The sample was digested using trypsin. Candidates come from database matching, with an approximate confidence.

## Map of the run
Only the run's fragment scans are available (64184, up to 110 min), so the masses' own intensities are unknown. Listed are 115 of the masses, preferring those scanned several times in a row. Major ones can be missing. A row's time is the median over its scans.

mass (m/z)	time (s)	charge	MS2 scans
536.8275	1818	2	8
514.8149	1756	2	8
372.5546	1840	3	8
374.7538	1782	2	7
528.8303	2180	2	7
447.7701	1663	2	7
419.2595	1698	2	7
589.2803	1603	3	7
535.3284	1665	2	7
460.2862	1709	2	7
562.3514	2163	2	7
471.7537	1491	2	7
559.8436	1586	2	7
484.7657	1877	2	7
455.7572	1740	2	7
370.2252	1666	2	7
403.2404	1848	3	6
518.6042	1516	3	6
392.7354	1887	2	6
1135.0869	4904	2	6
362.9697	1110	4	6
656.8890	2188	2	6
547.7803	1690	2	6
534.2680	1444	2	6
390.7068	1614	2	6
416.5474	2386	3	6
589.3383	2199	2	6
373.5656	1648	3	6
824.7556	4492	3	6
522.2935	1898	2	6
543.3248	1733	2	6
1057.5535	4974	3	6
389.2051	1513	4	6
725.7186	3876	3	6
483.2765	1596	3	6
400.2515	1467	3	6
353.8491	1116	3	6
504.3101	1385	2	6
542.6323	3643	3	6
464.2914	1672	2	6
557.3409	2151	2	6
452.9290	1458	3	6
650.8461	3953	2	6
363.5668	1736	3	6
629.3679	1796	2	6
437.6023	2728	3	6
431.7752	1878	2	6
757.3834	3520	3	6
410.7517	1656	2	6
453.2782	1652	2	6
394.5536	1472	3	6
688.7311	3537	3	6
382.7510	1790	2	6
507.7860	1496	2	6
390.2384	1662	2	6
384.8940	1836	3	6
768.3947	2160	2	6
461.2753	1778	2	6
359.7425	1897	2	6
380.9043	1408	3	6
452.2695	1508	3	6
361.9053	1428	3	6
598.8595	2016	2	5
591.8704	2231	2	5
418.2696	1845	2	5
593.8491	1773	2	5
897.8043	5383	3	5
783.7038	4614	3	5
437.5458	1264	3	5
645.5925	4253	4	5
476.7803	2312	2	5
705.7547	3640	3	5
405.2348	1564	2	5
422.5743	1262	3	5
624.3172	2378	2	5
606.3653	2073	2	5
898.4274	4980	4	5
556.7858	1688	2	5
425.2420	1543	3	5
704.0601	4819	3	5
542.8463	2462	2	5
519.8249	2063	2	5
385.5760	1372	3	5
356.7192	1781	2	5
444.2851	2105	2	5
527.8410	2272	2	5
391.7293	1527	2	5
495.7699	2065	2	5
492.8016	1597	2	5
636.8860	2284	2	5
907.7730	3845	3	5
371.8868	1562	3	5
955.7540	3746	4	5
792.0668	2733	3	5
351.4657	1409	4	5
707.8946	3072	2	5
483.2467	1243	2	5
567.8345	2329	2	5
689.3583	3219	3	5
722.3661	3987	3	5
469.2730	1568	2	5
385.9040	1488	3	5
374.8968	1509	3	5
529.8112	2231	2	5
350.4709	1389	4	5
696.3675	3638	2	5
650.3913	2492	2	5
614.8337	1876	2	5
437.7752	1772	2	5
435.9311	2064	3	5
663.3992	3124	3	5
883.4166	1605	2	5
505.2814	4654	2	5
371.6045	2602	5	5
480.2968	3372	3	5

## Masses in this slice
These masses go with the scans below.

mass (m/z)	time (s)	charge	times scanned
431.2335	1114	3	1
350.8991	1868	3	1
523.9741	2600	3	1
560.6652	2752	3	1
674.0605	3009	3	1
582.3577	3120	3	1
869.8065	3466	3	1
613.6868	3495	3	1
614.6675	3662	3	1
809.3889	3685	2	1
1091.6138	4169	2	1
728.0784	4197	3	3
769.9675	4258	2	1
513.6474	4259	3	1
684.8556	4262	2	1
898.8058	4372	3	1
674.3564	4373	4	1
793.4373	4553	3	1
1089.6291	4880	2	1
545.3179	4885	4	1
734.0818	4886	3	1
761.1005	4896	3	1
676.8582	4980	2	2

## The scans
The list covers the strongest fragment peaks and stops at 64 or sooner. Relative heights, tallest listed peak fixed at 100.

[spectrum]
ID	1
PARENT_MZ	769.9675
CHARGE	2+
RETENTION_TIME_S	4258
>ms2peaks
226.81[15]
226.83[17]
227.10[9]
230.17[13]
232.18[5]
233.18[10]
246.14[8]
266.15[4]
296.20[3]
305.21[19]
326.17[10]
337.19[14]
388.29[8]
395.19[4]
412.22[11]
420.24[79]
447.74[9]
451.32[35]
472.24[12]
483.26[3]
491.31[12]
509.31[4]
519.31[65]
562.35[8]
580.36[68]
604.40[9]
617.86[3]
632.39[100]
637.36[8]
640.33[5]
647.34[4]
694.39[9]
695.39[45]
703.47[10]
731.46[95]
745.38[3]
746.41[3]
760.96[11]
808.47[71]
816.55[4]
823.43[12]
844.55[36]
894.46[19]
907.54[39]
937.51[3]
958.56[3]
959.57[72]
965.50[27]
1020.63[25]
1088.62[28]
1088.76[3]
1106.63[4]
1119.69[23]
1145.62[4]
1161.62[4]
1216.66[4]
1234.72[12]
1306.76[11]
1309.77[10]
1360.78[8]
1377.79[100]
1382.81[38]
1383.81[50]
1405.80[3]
Leading candidate: [TMTpro]-DVLVLDEK[TMTpro]
Chance of being right: 0.99
Peaks accounted for: 305.21 (whole tag), 420.24 (b1), 451.32 (y1), 491.31 (a2), 519.31 (b2), 562.35 (y2-H2O), 580.36 (y2), 604.40 (a3), 632.39 (b3), 695.39 (y3), 703.47 (a4), 731.46 (b4), 760.96 (precursor-H2O++), 808.47 (y4), 816.55 (a5), 844.55 (b5), 907.54 (y5), 959.57 (b6), 1020.63 (y6), 1088.62 (b7), 1119.69 (y7)

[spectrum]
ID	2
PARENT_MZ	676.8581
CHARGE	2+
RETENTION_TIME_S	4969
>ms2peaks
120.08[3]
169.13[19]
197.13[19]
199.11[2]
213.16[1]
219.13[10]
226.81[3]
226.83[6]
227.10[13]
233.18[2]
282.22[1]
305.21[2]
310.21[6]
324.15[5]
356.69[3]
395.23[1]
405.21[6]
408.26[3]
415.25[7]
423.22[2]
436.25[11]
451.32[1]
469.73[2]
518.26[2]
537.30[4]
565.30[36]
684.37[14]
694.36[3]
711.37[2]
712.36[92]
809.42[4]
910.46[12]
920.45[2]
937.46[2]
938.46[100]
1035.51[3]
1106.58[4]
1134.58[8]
Leading candidate: [TMTpro]-MEFPEPVIS
Chance of being right: 0.99
Peaks accounted for: 120.08 (F immonium), 169.13 (internal PV-CO), 197.13 (internal PV), 199.11 (internal PE-CO), 213.16 (internal VI), 219.13 (y2), 227.10 (internal PE), 305.21 (whole tag), 310.21 (internal PVI), 324.15 (internal PEP), 408.26 (a1), 415.25 (y4), 423.22 (internal PEPV), 436.25 (b1), 537.30 (a2), 565.30 (b2), 684.37 (a3), 694.36 (b3-H2O), 712.36 (b3), 809.42 (b4), 910.46 (a5), 920.45 (b5-H2O), 938.46 (b5), 1035.51 (b6), 1106.58 (a7), 1134.58 (b7)

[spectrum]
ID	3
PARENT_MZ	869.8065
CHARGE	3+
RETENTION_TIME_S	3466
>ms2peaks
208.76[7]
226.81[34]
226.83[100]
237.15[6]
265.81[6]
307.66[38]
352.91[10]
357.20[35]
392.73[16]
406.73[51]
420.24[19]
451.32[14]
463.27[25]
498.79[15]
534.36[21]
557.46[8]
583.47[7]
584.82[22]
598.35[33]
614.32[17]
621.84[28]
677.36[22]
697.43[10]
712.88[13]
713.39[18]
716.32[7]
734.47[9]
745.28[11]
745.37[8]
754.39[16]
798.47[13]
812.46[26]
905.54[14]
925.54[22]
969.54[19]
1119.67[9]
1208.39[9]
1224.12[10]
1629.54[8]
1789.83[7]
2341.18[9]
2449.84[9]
Leading candidate: [TMTpro]-N[Deamidated]GHVVIAGDGQATLGNTVM[Oxidation]K[TMTpro]
Chance of being right: 0.99
Peaks accounted for: 307.66 (b3++), 357.20 (b4++), 406.73 (b5++), 420.24 (b1), 451.32 (y1), 463.27 (b6++), 498.79 (b7++), 534.36 (y2-CH4SO), 584.82 (b9++), 598.35 (y2), 614.32 (b3), 677.36 (b11++), 697.43 (y3), 712.88 (b12++), 713.39 (b4), 734.47 (y4-CH4SO), 754.39 (b13-H2O++), 798.47 (y4), 812.46 (b5), 905.54 (y6-CH4SO), 925.54 (b6), 969.54 (y6), 1119.67 (y8-CH4SO)

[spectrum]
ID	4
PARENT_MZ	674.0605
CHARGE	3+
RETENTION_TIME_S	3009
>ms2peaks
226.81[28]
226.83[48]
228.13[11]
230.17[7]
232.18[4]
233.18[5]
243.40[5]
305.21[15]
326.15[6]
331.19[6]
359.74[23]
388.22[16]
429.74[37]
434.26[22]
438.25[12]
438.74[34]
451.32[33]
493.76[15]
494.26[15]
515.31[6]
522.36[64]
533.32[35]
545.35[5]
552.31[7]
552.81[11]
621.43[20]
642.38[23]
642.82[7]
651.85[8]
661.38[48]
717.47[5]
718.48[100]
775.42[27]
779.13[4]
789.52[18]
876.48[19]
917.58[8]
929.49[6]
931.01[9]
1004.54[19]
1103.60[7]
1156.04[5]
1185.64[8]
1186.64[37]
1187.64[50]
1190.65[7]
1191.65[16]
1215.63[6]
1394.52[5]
Leading candidate: [TMTpro]-EVQNTQVQAPVAK[TMTpro]
Chance of being right: 0.99
Peaks accounted for: 228.13 (internal VQ), 305.21 (whole tag), 359.74 (y4++), 434.26 (b1), 451.32 (y1), 515.31 (b2-H2O), 522.36 (y2), 533.32 (b2), 621.43 (y3), 661.38 (b3), 718.48 (y4), 775.42 (b4), 789.52 (y5), 876.48 (b5), 917.58 (y6), 1004.54 (b6), 1103.60 (b7)

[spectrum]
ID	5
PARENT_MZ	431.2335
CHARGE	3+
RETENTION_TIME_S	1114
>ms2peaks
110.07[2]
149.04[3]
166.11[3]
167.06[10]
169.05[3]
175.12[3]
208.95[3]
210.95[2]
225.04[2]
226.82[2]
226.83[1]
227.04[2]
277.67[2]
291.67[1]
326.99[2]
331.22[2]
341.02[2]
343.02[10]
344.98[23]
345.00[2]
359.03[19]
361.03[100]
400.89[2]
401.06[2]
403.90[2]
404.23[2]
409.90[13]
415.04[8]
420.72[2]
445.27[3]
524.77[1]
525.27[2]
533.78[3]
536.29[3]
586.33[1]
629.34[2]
Leading candidate: [TMTpro]-M[Oxidation]GHSIDRR
Chance of being right: 0.90
Peaks accounted for: 110.07 (H immonium), 166.11 (y2++), 175.12 (y1), 331.22 (y2), 409.90 (precursor-CH4SO+++), 420.72 (y7++), 445.27 (b2-CH4SO), 629.34 (y5-NH3)

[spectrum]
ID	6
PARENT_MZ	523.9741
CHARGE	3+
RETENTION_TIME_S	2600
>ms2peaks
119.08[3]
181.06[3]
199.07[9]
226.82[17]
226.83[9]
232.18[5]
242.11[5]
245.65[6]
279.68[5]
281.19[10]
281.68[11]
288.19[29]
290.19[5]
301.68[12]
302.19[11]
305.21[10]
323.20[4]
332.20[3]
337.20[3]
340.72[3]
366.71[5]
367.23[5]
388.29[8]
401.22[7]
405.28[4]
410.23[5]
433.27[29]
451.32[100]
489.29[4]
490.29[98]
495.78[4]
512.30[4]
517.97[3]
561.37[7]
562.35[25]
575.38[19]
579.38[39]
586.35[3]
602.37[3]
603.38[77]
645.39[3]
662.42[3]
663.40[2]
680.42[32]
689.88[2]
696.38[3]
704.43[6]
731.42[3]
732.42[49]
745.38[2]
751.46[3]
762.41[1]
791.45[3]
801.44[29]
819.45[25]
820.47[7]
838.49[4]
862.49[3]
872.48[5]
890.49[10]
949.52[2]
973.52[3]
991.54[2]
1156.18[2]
Leading candidate: [TMTpro]-QGIESATQK[TMTpro]
Chance of being right: 0.99
Peaks accounted for: 281.68 (y2-NH3++), 290.19 (y2++), 305.21 (whole tag), 332.20 (y3-NH3++), 340.72 (y3++), 367.23 (y4-H2O++), 405.28 (a1), 433.27 (b1), 451.32 (y1), 490.29 (b2), 517.97 (precursor-H2O+++), 561.37 (y2-H2O), 562.35 (y2-NH3), 575.38 (a3), 579.38 (y2), 586.35 (b3-NH3), 603.38 (b3), 662.42 (y3-H2O), 663.40 (y3-NH3), 680.42 (y3), 704.43 (a4), 732.42 (b4), 751.46 (y4), 791.45 (a5), 801.44 (b5-H2O), 819.45 (b5), 838.49 (y5), 862.49 (a6), 872.48 (b6-H2O), 890.49 (b6), 949.52 (y6-H2O), 973.52 (b7-H2O), 991.54 (b7)

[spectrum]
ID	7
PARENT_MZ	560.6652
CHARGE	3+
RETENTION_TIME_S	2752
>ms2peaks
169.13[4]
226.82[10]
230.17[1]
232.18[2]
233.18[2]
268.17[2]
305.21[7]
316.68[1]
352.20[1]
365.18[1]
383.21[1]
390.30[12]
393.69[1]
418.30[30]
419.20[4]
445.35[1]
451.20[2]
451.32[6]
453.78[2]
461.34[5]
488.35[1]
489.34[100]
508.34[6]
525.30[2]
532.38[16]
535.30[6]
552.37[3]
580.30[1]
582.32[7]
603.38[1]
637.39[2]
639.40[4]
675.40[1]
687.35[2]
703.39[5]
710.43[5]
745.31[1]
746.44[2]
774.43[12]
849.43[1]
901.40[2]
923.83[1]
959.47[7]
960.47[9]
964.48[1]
Leading candidate: [TMTpro]-TEPAAPVASTK[TMTpro]
Chance of being right: 0.90
Peaks accounted for: 305.21 (whole tag), 451.32 (y1), 453.78 (y6++), 535.30 (b2), 552.37 (y2), 639.40 (y3), 675.40 (a4), 703.39 (b4), 710.43 (y4), 746.44 (a5), 774.43 (b5)

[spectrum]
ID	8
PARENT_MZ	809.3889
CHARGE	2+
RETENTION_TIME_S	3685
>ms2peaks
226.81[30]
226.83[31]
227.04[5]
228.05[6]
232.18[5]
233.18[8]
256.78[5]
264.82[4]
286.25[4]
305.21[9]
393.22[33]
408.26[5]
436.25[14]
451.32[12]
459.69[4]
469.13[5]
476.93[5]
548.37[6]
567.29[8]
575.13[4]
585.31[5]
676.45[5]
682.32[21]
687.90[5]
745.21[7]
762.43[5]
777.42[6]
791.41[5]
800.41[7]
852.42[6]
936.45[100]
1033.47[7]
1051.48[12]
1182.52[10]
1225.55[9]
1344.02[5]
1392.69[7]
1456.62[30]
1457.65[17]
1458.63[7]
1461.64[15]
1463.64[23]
Leading candidate: [TMTpro]-MMN[Deamidated]GIGGSGDFAR
Chance of being right: 0.70
Competing matches: anything else [0.30]
Peaks accounted for: 305.21 (whole tag), 393.22 (y3), 408.26 (a1), 436.25 (b1), 567.29 (b2), 682.32 (b3), 852.42 (b5), 936.45 (y10), 1033.47 (y11-H2O), 1051.48 (y11), 1182.52 (y12), 1225.55 (b10)

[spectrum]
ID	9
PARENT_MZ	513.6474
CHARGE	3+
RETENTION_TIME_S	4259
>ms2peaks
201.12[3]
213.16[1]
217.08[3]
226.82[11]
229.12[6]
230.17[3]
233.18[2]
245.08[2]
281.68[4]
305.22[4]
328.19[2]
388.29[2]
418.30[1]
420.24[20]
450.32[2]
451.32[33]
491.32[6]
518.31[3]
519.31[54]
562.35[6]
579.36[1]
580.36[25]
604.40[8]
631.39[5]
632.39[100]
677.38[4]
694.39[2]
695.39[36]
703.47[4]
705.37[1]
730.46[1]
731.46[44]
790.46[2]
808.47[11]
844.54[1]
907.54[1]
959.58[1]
The same neutral mass as scan 1, in a different charge state and at about the same time. Shared peaks include that scan's b4, b5, b6, y1, y2, y3, y4 and y5.
Leading candidate: [TMTpro]-DVLVLDEK[TMTpro]
Chance of being right: 0.99
Peaks accounted for: 201.12 (internal LD-CO), 213.16 (internal VL), 217.08 (internal DE-CO), 229.12 (internal LD), 245.08 (internal DE), 281.68 (y2-H2O++), 305.22 (whole tag), 328.19 (internal VLD), 420.24 (b1), 451.32 (y1), 491.32 (a2), 519.31 (b2), 562.35 (y2-H2O), 580.36 (y2), 604.40 (a3), 632.39 (b3), 677.38 (y3-H2O), 695.39 (y3), 703.47 (a4), 731.46 (b4), 790.46 (y4-H2O), 808.47 (y4), 844.54 (b5), 907.54 (y5), 959.58 (b6)

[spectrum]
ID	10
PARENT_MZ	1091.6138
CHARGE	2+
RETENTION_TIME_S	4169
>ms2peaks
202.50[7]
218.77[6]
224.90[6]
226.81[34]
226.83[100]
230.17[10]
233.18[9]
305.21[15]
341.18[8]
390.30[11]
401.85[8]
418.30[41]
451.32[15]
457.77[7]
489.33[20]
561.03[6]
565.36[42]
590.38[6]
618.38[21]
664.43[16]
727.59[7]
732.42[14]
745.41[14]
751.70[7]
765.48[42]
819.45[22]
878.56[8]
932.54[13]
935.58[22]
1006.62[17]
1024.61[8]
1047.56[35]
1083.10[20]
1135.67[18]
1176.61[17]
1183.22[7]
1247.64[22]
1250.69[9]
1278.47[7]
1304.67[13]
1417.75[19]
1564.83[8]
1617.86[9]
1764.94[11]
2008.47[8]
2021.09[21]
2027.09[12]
Leading candidate: [TMTpro]-LAENSLDEAGITVNK[TMTpro]
Chance of being right: 0.99
Peaks accounted for: 305.21 (whole tag), 390.30 (a1), 418.30 (b1), 451.32 (y1), 489.33 (b2), 565.36 (y2), 590.38 (a3), 618.38 (b3), 664.43 (y3), 732.42 (b4), 765.48 (y4), 819.45 (b5), 878.56 (y5), 932.54 (b6), 935.58 (y6), 1006.62 (y7), 1047.56 (b7), 1083.10 (precursor-NH3++), 1135.67 (y8), 1176.61 (b8), 1247.64 (b9), 1250.69 (y9), 1304.67 (b10), 1417.75 (b11), 1617.86 (b13), 1764.94 (y14)

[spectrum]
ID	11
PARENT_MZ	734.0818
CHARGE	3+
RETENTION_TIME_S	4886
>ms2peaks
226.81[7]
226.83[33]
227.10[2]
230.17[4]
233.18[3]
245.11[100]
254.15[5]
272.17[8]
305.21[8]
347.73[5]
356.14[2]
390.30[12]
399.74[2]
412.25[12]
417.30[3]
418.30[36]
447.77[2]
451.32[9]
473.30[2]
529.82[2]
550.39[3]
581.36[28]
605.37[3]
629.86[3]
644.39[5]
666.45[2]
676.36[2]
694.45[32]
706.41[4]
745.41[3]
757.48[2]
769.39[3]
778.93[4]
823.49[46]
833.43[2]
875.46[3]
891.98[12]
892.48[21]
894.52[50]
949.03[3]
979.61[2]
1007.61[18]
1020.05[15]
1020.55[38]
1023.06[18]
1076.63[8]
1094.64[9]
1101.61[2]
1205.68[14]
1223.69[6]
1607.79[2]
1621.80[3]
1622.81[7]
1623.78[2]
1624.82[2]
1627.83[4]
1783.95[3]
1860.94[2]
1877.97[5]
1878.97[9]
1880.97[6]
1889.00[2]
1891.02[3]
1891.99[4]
Leading candidate: [TMTpro]-LPELGEGVTEGELVK[TMTpro] + a sodium ion in place of a proton (+21.982 Da) (site open)
Chance of being right: 0.40
Competing matches: anything else [0.60]
Peaks accounted for: 305.21 (whole tag), 390.30 (a1), 418.30 (b1), 451.32 (y1), 550.39 (y2), 644.39 (b3), 757.48 (b4), 778.93 (y12++), 891.98 (y14++), 892.48 (y14++ isotope), 1101.61 (y7)

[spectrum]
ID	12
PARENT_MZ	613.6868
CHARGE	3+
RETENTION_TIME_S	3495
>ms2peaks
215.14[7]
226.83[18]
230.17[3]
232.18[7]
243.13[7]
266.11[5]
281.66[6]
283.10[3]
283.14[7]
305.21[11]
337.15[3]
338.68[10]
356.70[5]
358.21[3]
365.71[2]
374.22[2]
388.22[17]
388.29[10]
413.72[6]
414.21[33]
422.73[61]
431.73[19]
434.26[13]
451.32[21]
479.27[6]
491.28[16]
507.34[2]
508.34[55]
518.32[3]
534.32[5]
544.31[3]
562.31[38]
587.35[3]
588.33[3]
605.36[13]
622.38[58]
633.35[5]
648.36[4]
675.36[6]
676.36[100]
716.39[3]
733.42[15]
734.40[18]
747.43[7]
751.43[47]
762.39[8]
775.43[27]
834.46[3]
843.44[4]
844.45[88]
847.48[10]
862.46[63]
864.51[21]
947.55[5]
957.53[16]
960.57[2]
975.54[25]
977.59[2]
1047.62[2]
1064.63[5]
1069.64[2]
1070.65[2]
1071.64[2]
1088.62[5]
Leading candidate: [TMTpro]-EGANVSIIENGK[TMTpro]
Chance of being right: 0.99
Peaks accounted for: 215.14 (internal IE-CO), 243.13 (internal IE), 305.21 (whole tag), 434.26 (b1), 451.32 (y1), 491.28 (b2), 508.34 (y2), 534.32 (a3), 544.31 (b3-H2O), 562.31 (b3), 605.36 (y3-NH3), 622.38 (y3), 648.36 (a4), 676.36 (b4), 733.42 (y4-H2O), 734.40 (y4-NH3), 747.43 (a5), 751.43 (y4), 775.43 (b5), 834.46 (a6), 844.45 (b6-H2O), 847.48 (y5-NH3), 862.46 (b6), 864.51 (y5), 947.55 (a7), 957.53 (b7-H2O), 960.57 (y6-NH3), 975.54 (b7), 977.59 (y6), 1064.63 (y7), 1088.62 (b8)

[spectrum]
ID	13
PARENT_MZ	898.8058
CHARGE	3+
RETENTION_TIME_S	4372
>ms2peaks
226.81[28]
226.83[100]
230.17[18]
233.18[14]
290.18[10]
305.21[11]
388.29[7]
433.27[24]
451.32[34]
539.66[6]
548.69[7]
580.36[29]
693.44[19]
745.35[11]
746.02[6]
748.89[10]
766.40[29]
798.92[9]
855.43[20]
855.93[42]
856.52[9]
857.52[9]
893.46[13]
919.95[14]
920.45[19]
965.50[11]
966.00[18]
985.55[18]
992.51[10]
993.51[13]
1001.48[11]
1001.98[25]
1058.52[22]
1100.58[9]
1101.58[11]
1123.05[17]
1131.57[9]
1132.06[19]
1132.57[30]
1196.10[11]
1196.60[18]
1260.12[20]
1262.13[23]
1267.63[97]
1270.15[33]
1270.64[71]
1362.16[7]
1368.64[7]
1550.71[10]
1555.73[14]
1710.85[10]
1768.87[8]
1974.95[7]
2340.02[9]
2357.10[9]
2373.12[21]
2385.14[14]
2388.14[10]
Leading candidate: [TMTpro]-QFGESRPNQFVDEYLEK[TMTpro]
Chance of being right: 0.99
Peaks accounted for: 305.21 (whole tag), 433.27 (b1), 451.32 (y1), 580.36 (y2), 693.44 (y3), 766.40 (b4), 855.43 (b12++), 856.52 (y4), 919.95 (b13++), 920.45 (b13++ isotope), 985.55 (y5), 992.51 (b6-NH3), 1001.48 (b14++), 1001.98 (b14++ isotope), 1100.58 (y6), 1101.58 (y6 isotope), 1123.05 (y16-NH3++), 1131.57 (y16++), 1132.06 (y16++ isotope), 1132.57 (y16++ 2nd isotope)

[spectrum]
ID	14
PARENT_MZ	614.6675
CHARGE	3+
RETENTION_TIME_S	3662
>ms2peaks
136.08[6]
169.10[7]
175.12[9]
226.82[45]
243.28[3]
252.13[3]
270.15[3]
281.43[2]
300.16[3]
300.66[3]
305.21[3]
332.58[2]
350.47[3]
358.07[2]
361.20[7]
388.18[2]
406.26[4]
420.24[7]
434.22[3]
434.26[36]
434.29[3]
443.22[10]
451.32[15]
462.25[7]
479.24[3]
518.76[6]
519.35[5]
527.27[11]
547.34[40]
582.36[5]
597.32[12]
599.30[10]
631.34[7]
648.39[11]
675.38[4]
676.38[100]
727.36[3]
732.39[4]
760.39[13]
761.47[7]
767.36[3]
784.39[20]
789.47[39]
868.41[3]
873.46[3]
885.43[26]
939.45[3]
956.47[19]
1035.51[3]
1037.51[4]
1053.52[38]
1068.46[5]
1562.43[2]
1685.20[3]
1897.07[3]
Leading candidate: [TMTpro]-ELELPATGQHTWR
Chance of being right: 0.99
Peaks accounted for: 169.10 (internal PA), 175.12 (y1), 252.13 (internal PAT-H2O), 270.15 (internal PAT), 300.16 (y4++), 305.21 (whole tag), 361.20 (y2), 406.26 (a1), 434.26 (b1), 443.22 (y7++), 462.25 (y3), 519.35 (a2), 527.27 (y9++), 547.34 (b2), 599.30 (y4), 648.39 (a3), 676.38 (b3), 727.36 (y5), 732.39 (b11-H2O++), 761.47 (a4), 767.36 (y6-NH3), 784.39 (y6), 789.47 (b4), 885.43 (y7), 939.45 (y8-NH3), 956.47 (y8), 1035.51 (y9-H2O), 1053.52 (y9)

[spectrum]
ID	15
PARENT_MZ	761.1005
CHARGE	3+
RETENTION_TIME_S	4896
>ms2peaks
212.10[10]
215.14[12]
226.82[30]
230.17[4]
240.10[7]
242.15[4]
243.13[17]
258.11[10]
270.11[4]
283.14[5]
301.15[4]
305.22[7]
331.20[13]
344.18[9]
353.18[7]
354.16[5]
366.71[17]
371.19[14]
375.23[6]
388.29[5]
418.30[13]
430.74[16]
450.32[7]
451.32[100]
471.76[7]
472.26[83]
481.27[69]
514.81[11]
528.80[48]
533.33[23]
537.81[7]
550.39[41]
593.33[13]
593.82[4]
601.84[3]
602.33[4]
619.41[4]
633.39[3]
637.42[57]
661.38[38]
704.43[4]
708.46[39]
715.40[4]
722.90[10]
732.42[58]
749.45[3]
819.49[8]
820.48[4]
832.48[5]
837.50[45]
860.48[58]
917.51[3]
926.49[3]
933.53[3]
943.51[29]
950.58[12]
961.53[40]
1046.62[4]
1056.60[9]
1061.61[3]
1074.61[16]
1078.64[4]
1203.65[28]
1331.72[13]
Leading candidate: [TMTpro]-IDQAQTLEQIEASVK[TMTpro]
Chance of being right: 0.99
Peaks accounted for: 215.14 (internal TL), 240.10 (internal EQ-H2O), 242.15 (internal QI), 243.13 (internal LE), 258.11 (internal EQ), 283.14 (internal AQT-H2O), 301.15 (internal AQT), 305.22 (whole tag), 344.18 (internal TLE), 353.18 (internal LEQ-H2O), 371.19 (internal LEQ), 418.30 (b1), 451.32 (y1), 533.33 (b2), 550.39 (y2), 619.41 (y3-H2O), 633.39 (a3), 637.42 (y3), 661.38 (b3), 704.43 (a4), 708.46 (y4), 715.40 (b4-NH3), 732.42 (b4), 819.49 (y5-H2O), 820.48 (y5-NH3), 832.48 (a5), 837.50 (y5), 860.48 (b5), 933.53 (a6), 943.51 (b6-H2O), 950.58 (y6), 961.53 (b6), 1046.62 (a7), 1056.60 (b7-H2O), 1061.61 (y7-NH3), 1074.61 (b7), 1078.64 (y7), 1203.65 (b8), 1331.72 (b9)

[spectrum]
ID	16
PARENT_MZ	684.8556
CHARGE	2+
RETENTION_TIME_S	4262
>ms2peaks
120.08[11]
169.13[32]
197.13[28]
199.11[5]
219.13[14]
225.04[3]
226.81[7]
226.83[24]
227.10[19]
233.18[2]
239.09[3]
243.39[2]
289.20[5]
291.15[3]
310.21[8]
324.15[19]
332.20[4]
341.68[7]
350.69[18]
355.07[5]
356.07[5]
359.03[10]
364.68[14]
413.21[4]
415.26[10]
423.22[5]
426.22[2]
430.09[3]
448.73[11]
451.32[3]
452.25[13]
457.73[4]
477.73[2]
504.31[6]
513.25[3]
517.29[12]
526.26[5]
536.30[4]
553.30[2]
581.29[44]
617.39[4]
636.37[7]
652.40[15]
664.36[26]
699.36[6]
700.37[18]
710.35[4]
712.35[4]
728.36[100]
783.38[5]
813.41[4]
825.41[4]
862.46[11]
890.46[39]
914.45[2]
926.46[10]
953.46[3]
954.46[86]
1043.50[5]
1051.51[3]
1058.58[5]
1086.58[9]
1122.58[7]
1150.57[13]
Relative to scan 2, this peptide measures about 15.99 Da heavier. Recurring here: scan 2's y2 and y4. Shifted by that mass: that scan's b1 to 452.25, b2 to 581.29, b3 to 728.36, b4 to 825.41, b5 to 954.46.
Leading candidate: [TMTpro]-M[Oxidation]EFPEPVIS
Chance of being right: 0.99
Peaks accounted for: 120.08 (F immonium), 169.13 (internal PV-CO), 197.13 (internal PV), 199.11 (internal PE-CO), 219.13 (y2), 227.10 (internal PE), 310.21 (internal PVI), 324.15 (internal PEP), 415.26 (y4), 423.22 (internal PEPV), 452.25 (b1), 517.29 (b2-CH4SO), 553.30 (a2), 581.29 (b2), 664.36 (b3-CH4SO), 700.37 (a3), 710.35 (b3-H2O), 728.36 (b3), 825.41 (b4), 890.46 (b5-CH4SO), 926.46 (a5), 954.46 (b5), 1051.51 (b6), 1086.58 (b7-CH4SO), 1122.58 (a7), 1150.57 (b7)

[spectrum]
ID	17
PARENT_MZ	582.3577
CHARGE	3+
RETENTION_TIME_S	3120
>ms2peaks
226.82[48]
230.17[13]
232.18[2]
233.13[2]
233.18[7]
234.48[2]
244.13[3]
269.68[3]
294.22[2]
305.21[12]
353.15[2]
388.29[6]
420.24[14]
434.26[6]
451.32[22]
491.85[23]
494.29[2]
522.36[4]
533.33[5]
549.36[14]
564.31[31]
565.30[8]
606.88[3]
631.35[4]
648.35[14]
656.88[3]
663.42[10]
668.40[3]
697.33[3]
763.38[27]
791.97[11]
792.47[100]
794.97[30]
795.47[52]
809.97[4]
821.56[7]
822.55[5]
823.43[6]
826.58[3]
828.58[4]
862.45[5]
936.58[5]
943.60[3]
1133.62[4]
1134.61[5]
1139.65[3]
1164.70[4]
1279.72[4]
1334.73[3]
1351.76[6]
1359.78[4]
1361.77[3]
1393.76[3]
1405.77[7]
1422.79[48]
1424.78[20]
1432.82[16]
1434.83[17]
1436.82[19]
Leading candidate: [TMTpro]-DLDDVK[TMTpro]K[TMTpro]
Chance of being right: 0.99
Peaks accounted for: 305.21 (whole tag), 420.24 (b1), 451.32 (y1), 491.85 (y3++), 533.33 (b2), 549.36 (y4++), 606.88 (y5++), 648.35 (b3), 663.42 (y6++), 763.38 (b4), 862.45 (b5)

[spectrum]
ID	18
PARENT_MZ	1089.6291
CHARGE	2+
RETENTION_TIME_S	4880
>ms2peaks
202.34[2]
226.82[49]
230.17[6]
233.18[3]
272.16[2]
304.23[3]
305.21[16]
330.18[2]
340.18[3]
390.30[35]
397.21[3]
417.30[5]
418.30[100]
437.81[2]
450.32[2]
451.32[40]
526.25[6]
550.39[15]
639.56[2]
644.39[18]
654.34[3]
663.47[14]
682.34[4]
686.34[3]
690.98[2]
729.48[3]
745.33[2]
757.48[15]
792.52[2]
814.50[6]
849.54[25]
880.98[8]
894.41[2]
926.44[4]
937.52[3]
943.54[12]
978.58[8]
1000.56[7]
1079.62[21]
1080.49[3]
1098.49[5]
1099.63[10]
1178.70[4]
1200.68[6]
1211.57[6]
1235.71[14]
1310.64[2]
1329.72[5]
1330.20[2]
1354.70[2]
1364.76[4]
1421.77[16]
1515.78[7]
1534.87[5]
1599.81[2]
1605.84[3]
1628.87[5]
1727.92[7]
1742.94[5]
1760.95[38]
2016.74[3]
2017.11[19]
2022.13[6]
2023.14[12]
Leading candidate: [TMTpro]-LPELGEGVTEGELVK[TMTpro]
Chance of being right: 0.99
Peaks accounted for: 305.21 (whole tag), 340.18 (internal PEL), 390.30 (a1), 397.21 (internal PELG), 418.30 (b1), 451.32 (y1), 526.25 (internal PELGE), 550.39 (y2), 644.39 (b3), 663.47 (y3), 729.48 (a4), 757.48 (b4), 792.52 (y4), 814.50 (b5), 849.54 (y5), 880.98 (y14++), 943.54 (b6), 978.58 (y6), 1000.56 (b7), 1079.62 (y7), 1099.63 (b8), 1178.70 (y8), 1200.68 (b9), 1235.71 (y9), 1329.72 (b10), 1364.76 (y10), 1421.77 (y11), 1515.78 (b12), 1534.87 (y12), 1628.87 (b13), 1727.92 (b14), 1742.94 (y14-H2O), 1760.95 (y14)

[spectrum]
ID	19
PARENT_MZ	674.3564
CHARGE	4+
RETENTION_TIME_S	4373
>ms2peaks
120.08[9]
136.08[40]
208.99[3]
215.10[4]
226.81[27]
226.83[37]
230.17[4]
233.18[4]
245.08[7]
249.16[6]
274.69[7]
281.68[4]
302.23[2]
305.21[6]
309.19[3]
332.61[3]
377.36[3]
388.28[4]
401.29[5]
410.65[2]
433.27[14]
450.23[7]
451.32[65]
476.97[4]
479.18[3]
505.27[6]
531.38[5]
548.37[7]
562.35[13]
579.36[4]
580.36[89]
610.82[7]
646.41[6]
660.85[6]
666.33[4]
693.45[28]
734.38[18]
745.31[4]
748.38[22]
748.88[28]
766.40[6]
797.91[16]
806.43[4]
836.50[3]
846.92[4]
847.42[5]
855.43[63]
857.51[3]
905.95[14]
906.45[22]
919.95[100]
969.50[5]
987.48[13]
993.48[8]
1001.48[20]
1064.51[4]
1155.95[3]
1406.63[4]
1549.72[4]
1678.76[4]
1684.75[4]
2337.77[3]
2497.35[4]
Same neutral mass as scan 13, at another charge and at about the same time. The peaks in common include scan 13's b1, b4, b12++, b13++, b14++, y1, y2 and y3.
Leading candidate: [TMTpro]-QFGESRPNQFVDEYLEK[TMTpro]
Chance of being right: 0.99
Peaks accounted for: 120.08 (F immonium), 136.08 (Y immonium), 215.10 (internal VD), 245.08 (internal DE), 281.68 (y2-H2O++), 305.21 (whole tag), 433.27 (b1), 451.32 (y1), 505.27 (b6++), 562.35 (y2-H2O), 580.36 (y2), 610.82 (b8++), 666.33 (b9-NH3++), 693.45 (y3), 748.38 (b10++), 748.88 (b10++ isotope), 766.40 (b4), 797.91 (b11++), 846.92 (b12-NH3++), 847.42 (b12-NH3++ isotope), 855.43 (b12++), 919.95 (b13++), 1001.48 (b14++)

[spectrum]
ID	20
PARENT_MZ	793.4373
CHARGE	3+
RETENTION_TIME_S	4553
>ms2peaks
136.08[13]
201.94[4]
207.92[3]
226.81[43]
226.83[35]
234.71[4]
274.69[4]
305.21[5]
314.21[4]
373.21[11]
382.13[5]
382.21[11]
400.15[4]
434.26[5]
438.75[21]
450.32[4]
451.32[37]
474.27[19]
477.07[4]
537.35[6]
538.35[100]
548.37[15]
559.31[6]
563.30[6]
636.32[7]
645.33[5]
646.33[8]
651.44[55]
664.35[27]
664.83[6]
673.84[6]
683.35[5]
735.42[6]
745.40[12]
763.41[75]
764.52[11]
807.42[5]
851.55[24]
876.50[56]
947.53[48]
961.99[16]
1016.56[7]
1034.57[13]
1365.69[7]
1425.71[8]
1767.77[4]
Leading candidate: [TMTpro]-EETVLASTDGGYSLISK[TMTpro]
Chance of being right: 0.99
Peaks accounted for: 136.08 (Y immonium), 305.21 (whole tag), 373.21 (internal LAST), 434.26 (b1), 451.32 (y1), 538.35 (y2), 563.30 (b2), 646.33 (b3-H2O), 651.44 (y3), 664.35 (b3), 735.42 (a4), 745.40 (b4-H2O), 763.41 (b4), 764.52 (y4), 851.55 (y5), 876.50 (b5), 947.53 (b6), 1016.56 (b7-H2O), 1034.57 (b7)

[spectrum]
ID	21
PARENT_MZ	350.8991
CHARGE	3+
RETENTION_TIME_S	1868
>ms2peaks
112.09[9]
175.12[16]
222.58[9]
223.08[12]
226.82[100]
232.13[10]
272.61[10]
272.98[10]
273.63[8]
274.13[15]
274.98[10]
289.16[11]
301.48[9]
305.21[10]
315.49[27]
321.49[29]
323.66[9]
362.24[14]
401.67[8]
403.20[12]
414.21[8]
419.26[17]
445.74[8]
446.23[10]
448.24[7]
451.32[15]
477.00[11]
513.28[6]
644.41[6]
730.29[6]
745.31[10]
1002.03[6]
Leading candidate: not identified

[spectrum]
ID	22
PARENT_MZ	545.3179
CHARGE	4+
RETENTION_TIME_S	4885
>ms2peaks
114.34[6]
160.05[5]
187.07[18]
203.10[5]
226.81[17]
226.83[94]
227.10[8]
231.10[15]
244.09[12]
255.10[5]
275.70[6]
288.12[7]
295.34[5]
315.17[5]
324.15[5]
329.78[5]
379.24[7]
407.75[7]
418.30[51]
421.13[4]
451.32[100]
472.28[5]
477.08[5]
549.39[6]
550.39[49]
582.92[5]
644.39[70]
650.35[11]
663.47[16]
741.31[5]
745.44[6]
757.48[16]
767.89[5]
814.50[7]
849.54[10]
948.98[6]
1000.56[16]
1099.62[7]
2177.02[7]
Same neutral mass as scan 18, in a different charge state and at about the same time. Recurring here: that scan's b4, b5, b7, b8, y1, y2, y3 and y5.
Leading candidate: [TMTpro]-LPELGEGVTEGELVK[TMTpro]
Chance of being right: 0.99
Peaks accounted for: 187.07 (internal GE), 203.10 (internal TE-CO), 227.10 (internal PE), 231.10 (internal TE), 244.09 (internal GEG), 275.70 (y2++), 288.12 (internal TEG), 418.30 (b1), 451.32 (y1), 550.39 (y2), 644.39 (b3), 663.47 (y3), 757.48 (b4), 814.50 (b5), 849.54 (y5), 1000.56 (b7), 1099.62 (b8)

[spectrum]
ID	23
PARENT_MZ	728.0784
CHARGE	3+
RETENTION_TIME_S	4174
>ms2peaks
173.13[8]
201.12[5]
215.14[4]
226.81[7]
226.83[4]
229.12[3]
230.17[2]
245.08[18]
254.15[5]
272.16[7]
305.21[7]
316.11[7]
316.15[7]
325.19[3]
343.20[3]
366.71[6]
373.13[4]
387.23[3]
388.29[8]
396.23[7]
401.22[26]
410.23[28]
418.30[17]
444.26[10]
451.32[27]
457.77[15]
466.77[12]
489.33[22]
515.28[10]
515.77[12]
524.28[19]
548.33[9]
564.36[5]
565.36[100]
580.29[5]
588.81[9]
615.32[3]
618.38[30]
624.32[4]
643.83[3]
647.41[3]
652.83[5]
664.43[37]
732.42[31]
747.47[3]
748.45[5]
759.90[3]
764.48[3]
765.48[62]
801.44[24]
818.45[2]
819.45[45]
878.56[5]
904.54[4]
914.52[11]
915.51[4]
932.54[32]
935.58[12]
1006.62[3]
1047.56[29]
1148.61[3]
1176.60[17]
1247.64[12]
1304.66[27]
Same neutral mass as scan 10, in a different charge state and at about the same time. The peaks in common include scan 10's b10, y1, y2, y3, y4, y5, y6 and y7.
Leading candidate: [TMTpro]-LAENSLDEAGITVNK[TMTpro]
Chance of being right: 0.99
Peaks accounted for: 173.13 (internal SL-CO), 201.12 (internal SL), 215.14 (internal IT), 229.12 (internal LD), 245.08 (internal DE), 254.15 (internal GIT-H2O), 272.16 (internal GIT), 305.21 (whole tag), 316.11 (internal DEA), 316.15 (internal SLD), 343.20 (internal AGIT), 373.13 (internal DEAG), 418.30 (b1), 451.32 (y1), 489.33 (b2), 548.33 (y2-NH3), 565.36 (y2), 618.38 (b3), 647.41 (y3-NH3), 664.43 (y3), 732.42 (b4), 747.47 (y4-H2O), 748.45 (y4-NH3), 765.48 (y4), 801.44 (b5-H2O), 819.45 (b5), 878.56 (y5), 904.54 (a6), 914.52 (b6-H2O), 915.51 (b6-NH3), 932.54 (b6), 935.58 (y6), 1006.62 (y7), 1047.56 (b7), 1148.61 (a8), 1176.60 (b8), 1247.64 (b9), 1304.66 (b10)

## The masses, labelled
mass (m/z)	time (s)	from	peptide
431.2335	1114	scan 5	[TMTpro]-M[Oxidation]GHSIDRR
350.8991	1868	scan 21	unknown
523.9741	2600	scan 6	[TMTpro]-QGIESATQK[TMTpro]
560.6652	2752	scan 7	[TMTpro]-TEPAAPVASTK[TMTpro]
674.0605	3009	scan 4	[TMTpro]-EVQNTQVQAPVAK[TMTpro]
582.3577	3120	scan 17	[TMTpro]-DLDDVK[TMTpro]K[TMTpro]
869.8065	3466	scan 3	[TMTpro]-N[Deamidated]GHVVIAGDGQATLGNTVM[Oxidation]K[TMTpro]
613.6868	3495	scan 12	[TMTpro]-EGANVSIIENGK[TMTpro]
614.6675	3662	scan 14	[TMTpro]-ELELPATGQHTWR
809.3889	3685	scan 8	[TMTpro]-MMN[Deamidated]GIGGSGDFAR (uncertain)
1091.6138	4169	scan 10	[TMTpro]-LAENSLDEAGITVNK[TMTpro]
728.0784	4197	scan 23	[TMTpro]-LAENSLDEAGITVNK[TMTpro]
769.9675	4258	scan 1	[TMTpro]-DVLVLDEK[TMTpro]
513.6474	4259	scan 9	[TMTpro]-DVLVLDEK[TMTpro]
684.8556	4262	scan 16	[TMTpro]-M[Oxidation]EFPEPVIS
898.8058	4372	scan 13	[TMTpro]-QFGESRPNQFVDEYLEK[TMTpro]
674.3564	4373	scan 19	[TMTpro]-QFGESRPNQFVDEYLEK[TMTpro]
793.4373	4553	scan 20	[TMTpro]-EETVLASTDGGYSLISK[TMTpro]
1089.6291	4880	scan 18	[TMTpro]-LPELGEGVTEGELVK[TMTpro]
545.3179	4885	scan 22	[TMTpro]-LPELGEGVTEGELVK[TMTpro]
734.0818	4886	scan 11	[TMTpro]-LPELGEGVTEGELVK[TMTpro] with a sodium ion in place of a proton (+21.982 Da) (unlocalised) (only a guess)
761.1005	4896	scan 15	[TMTpro]-IDQAQTLEQIEASVK[TMTpro]
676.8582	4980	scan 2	[TMTpro]-MEFPEPVIS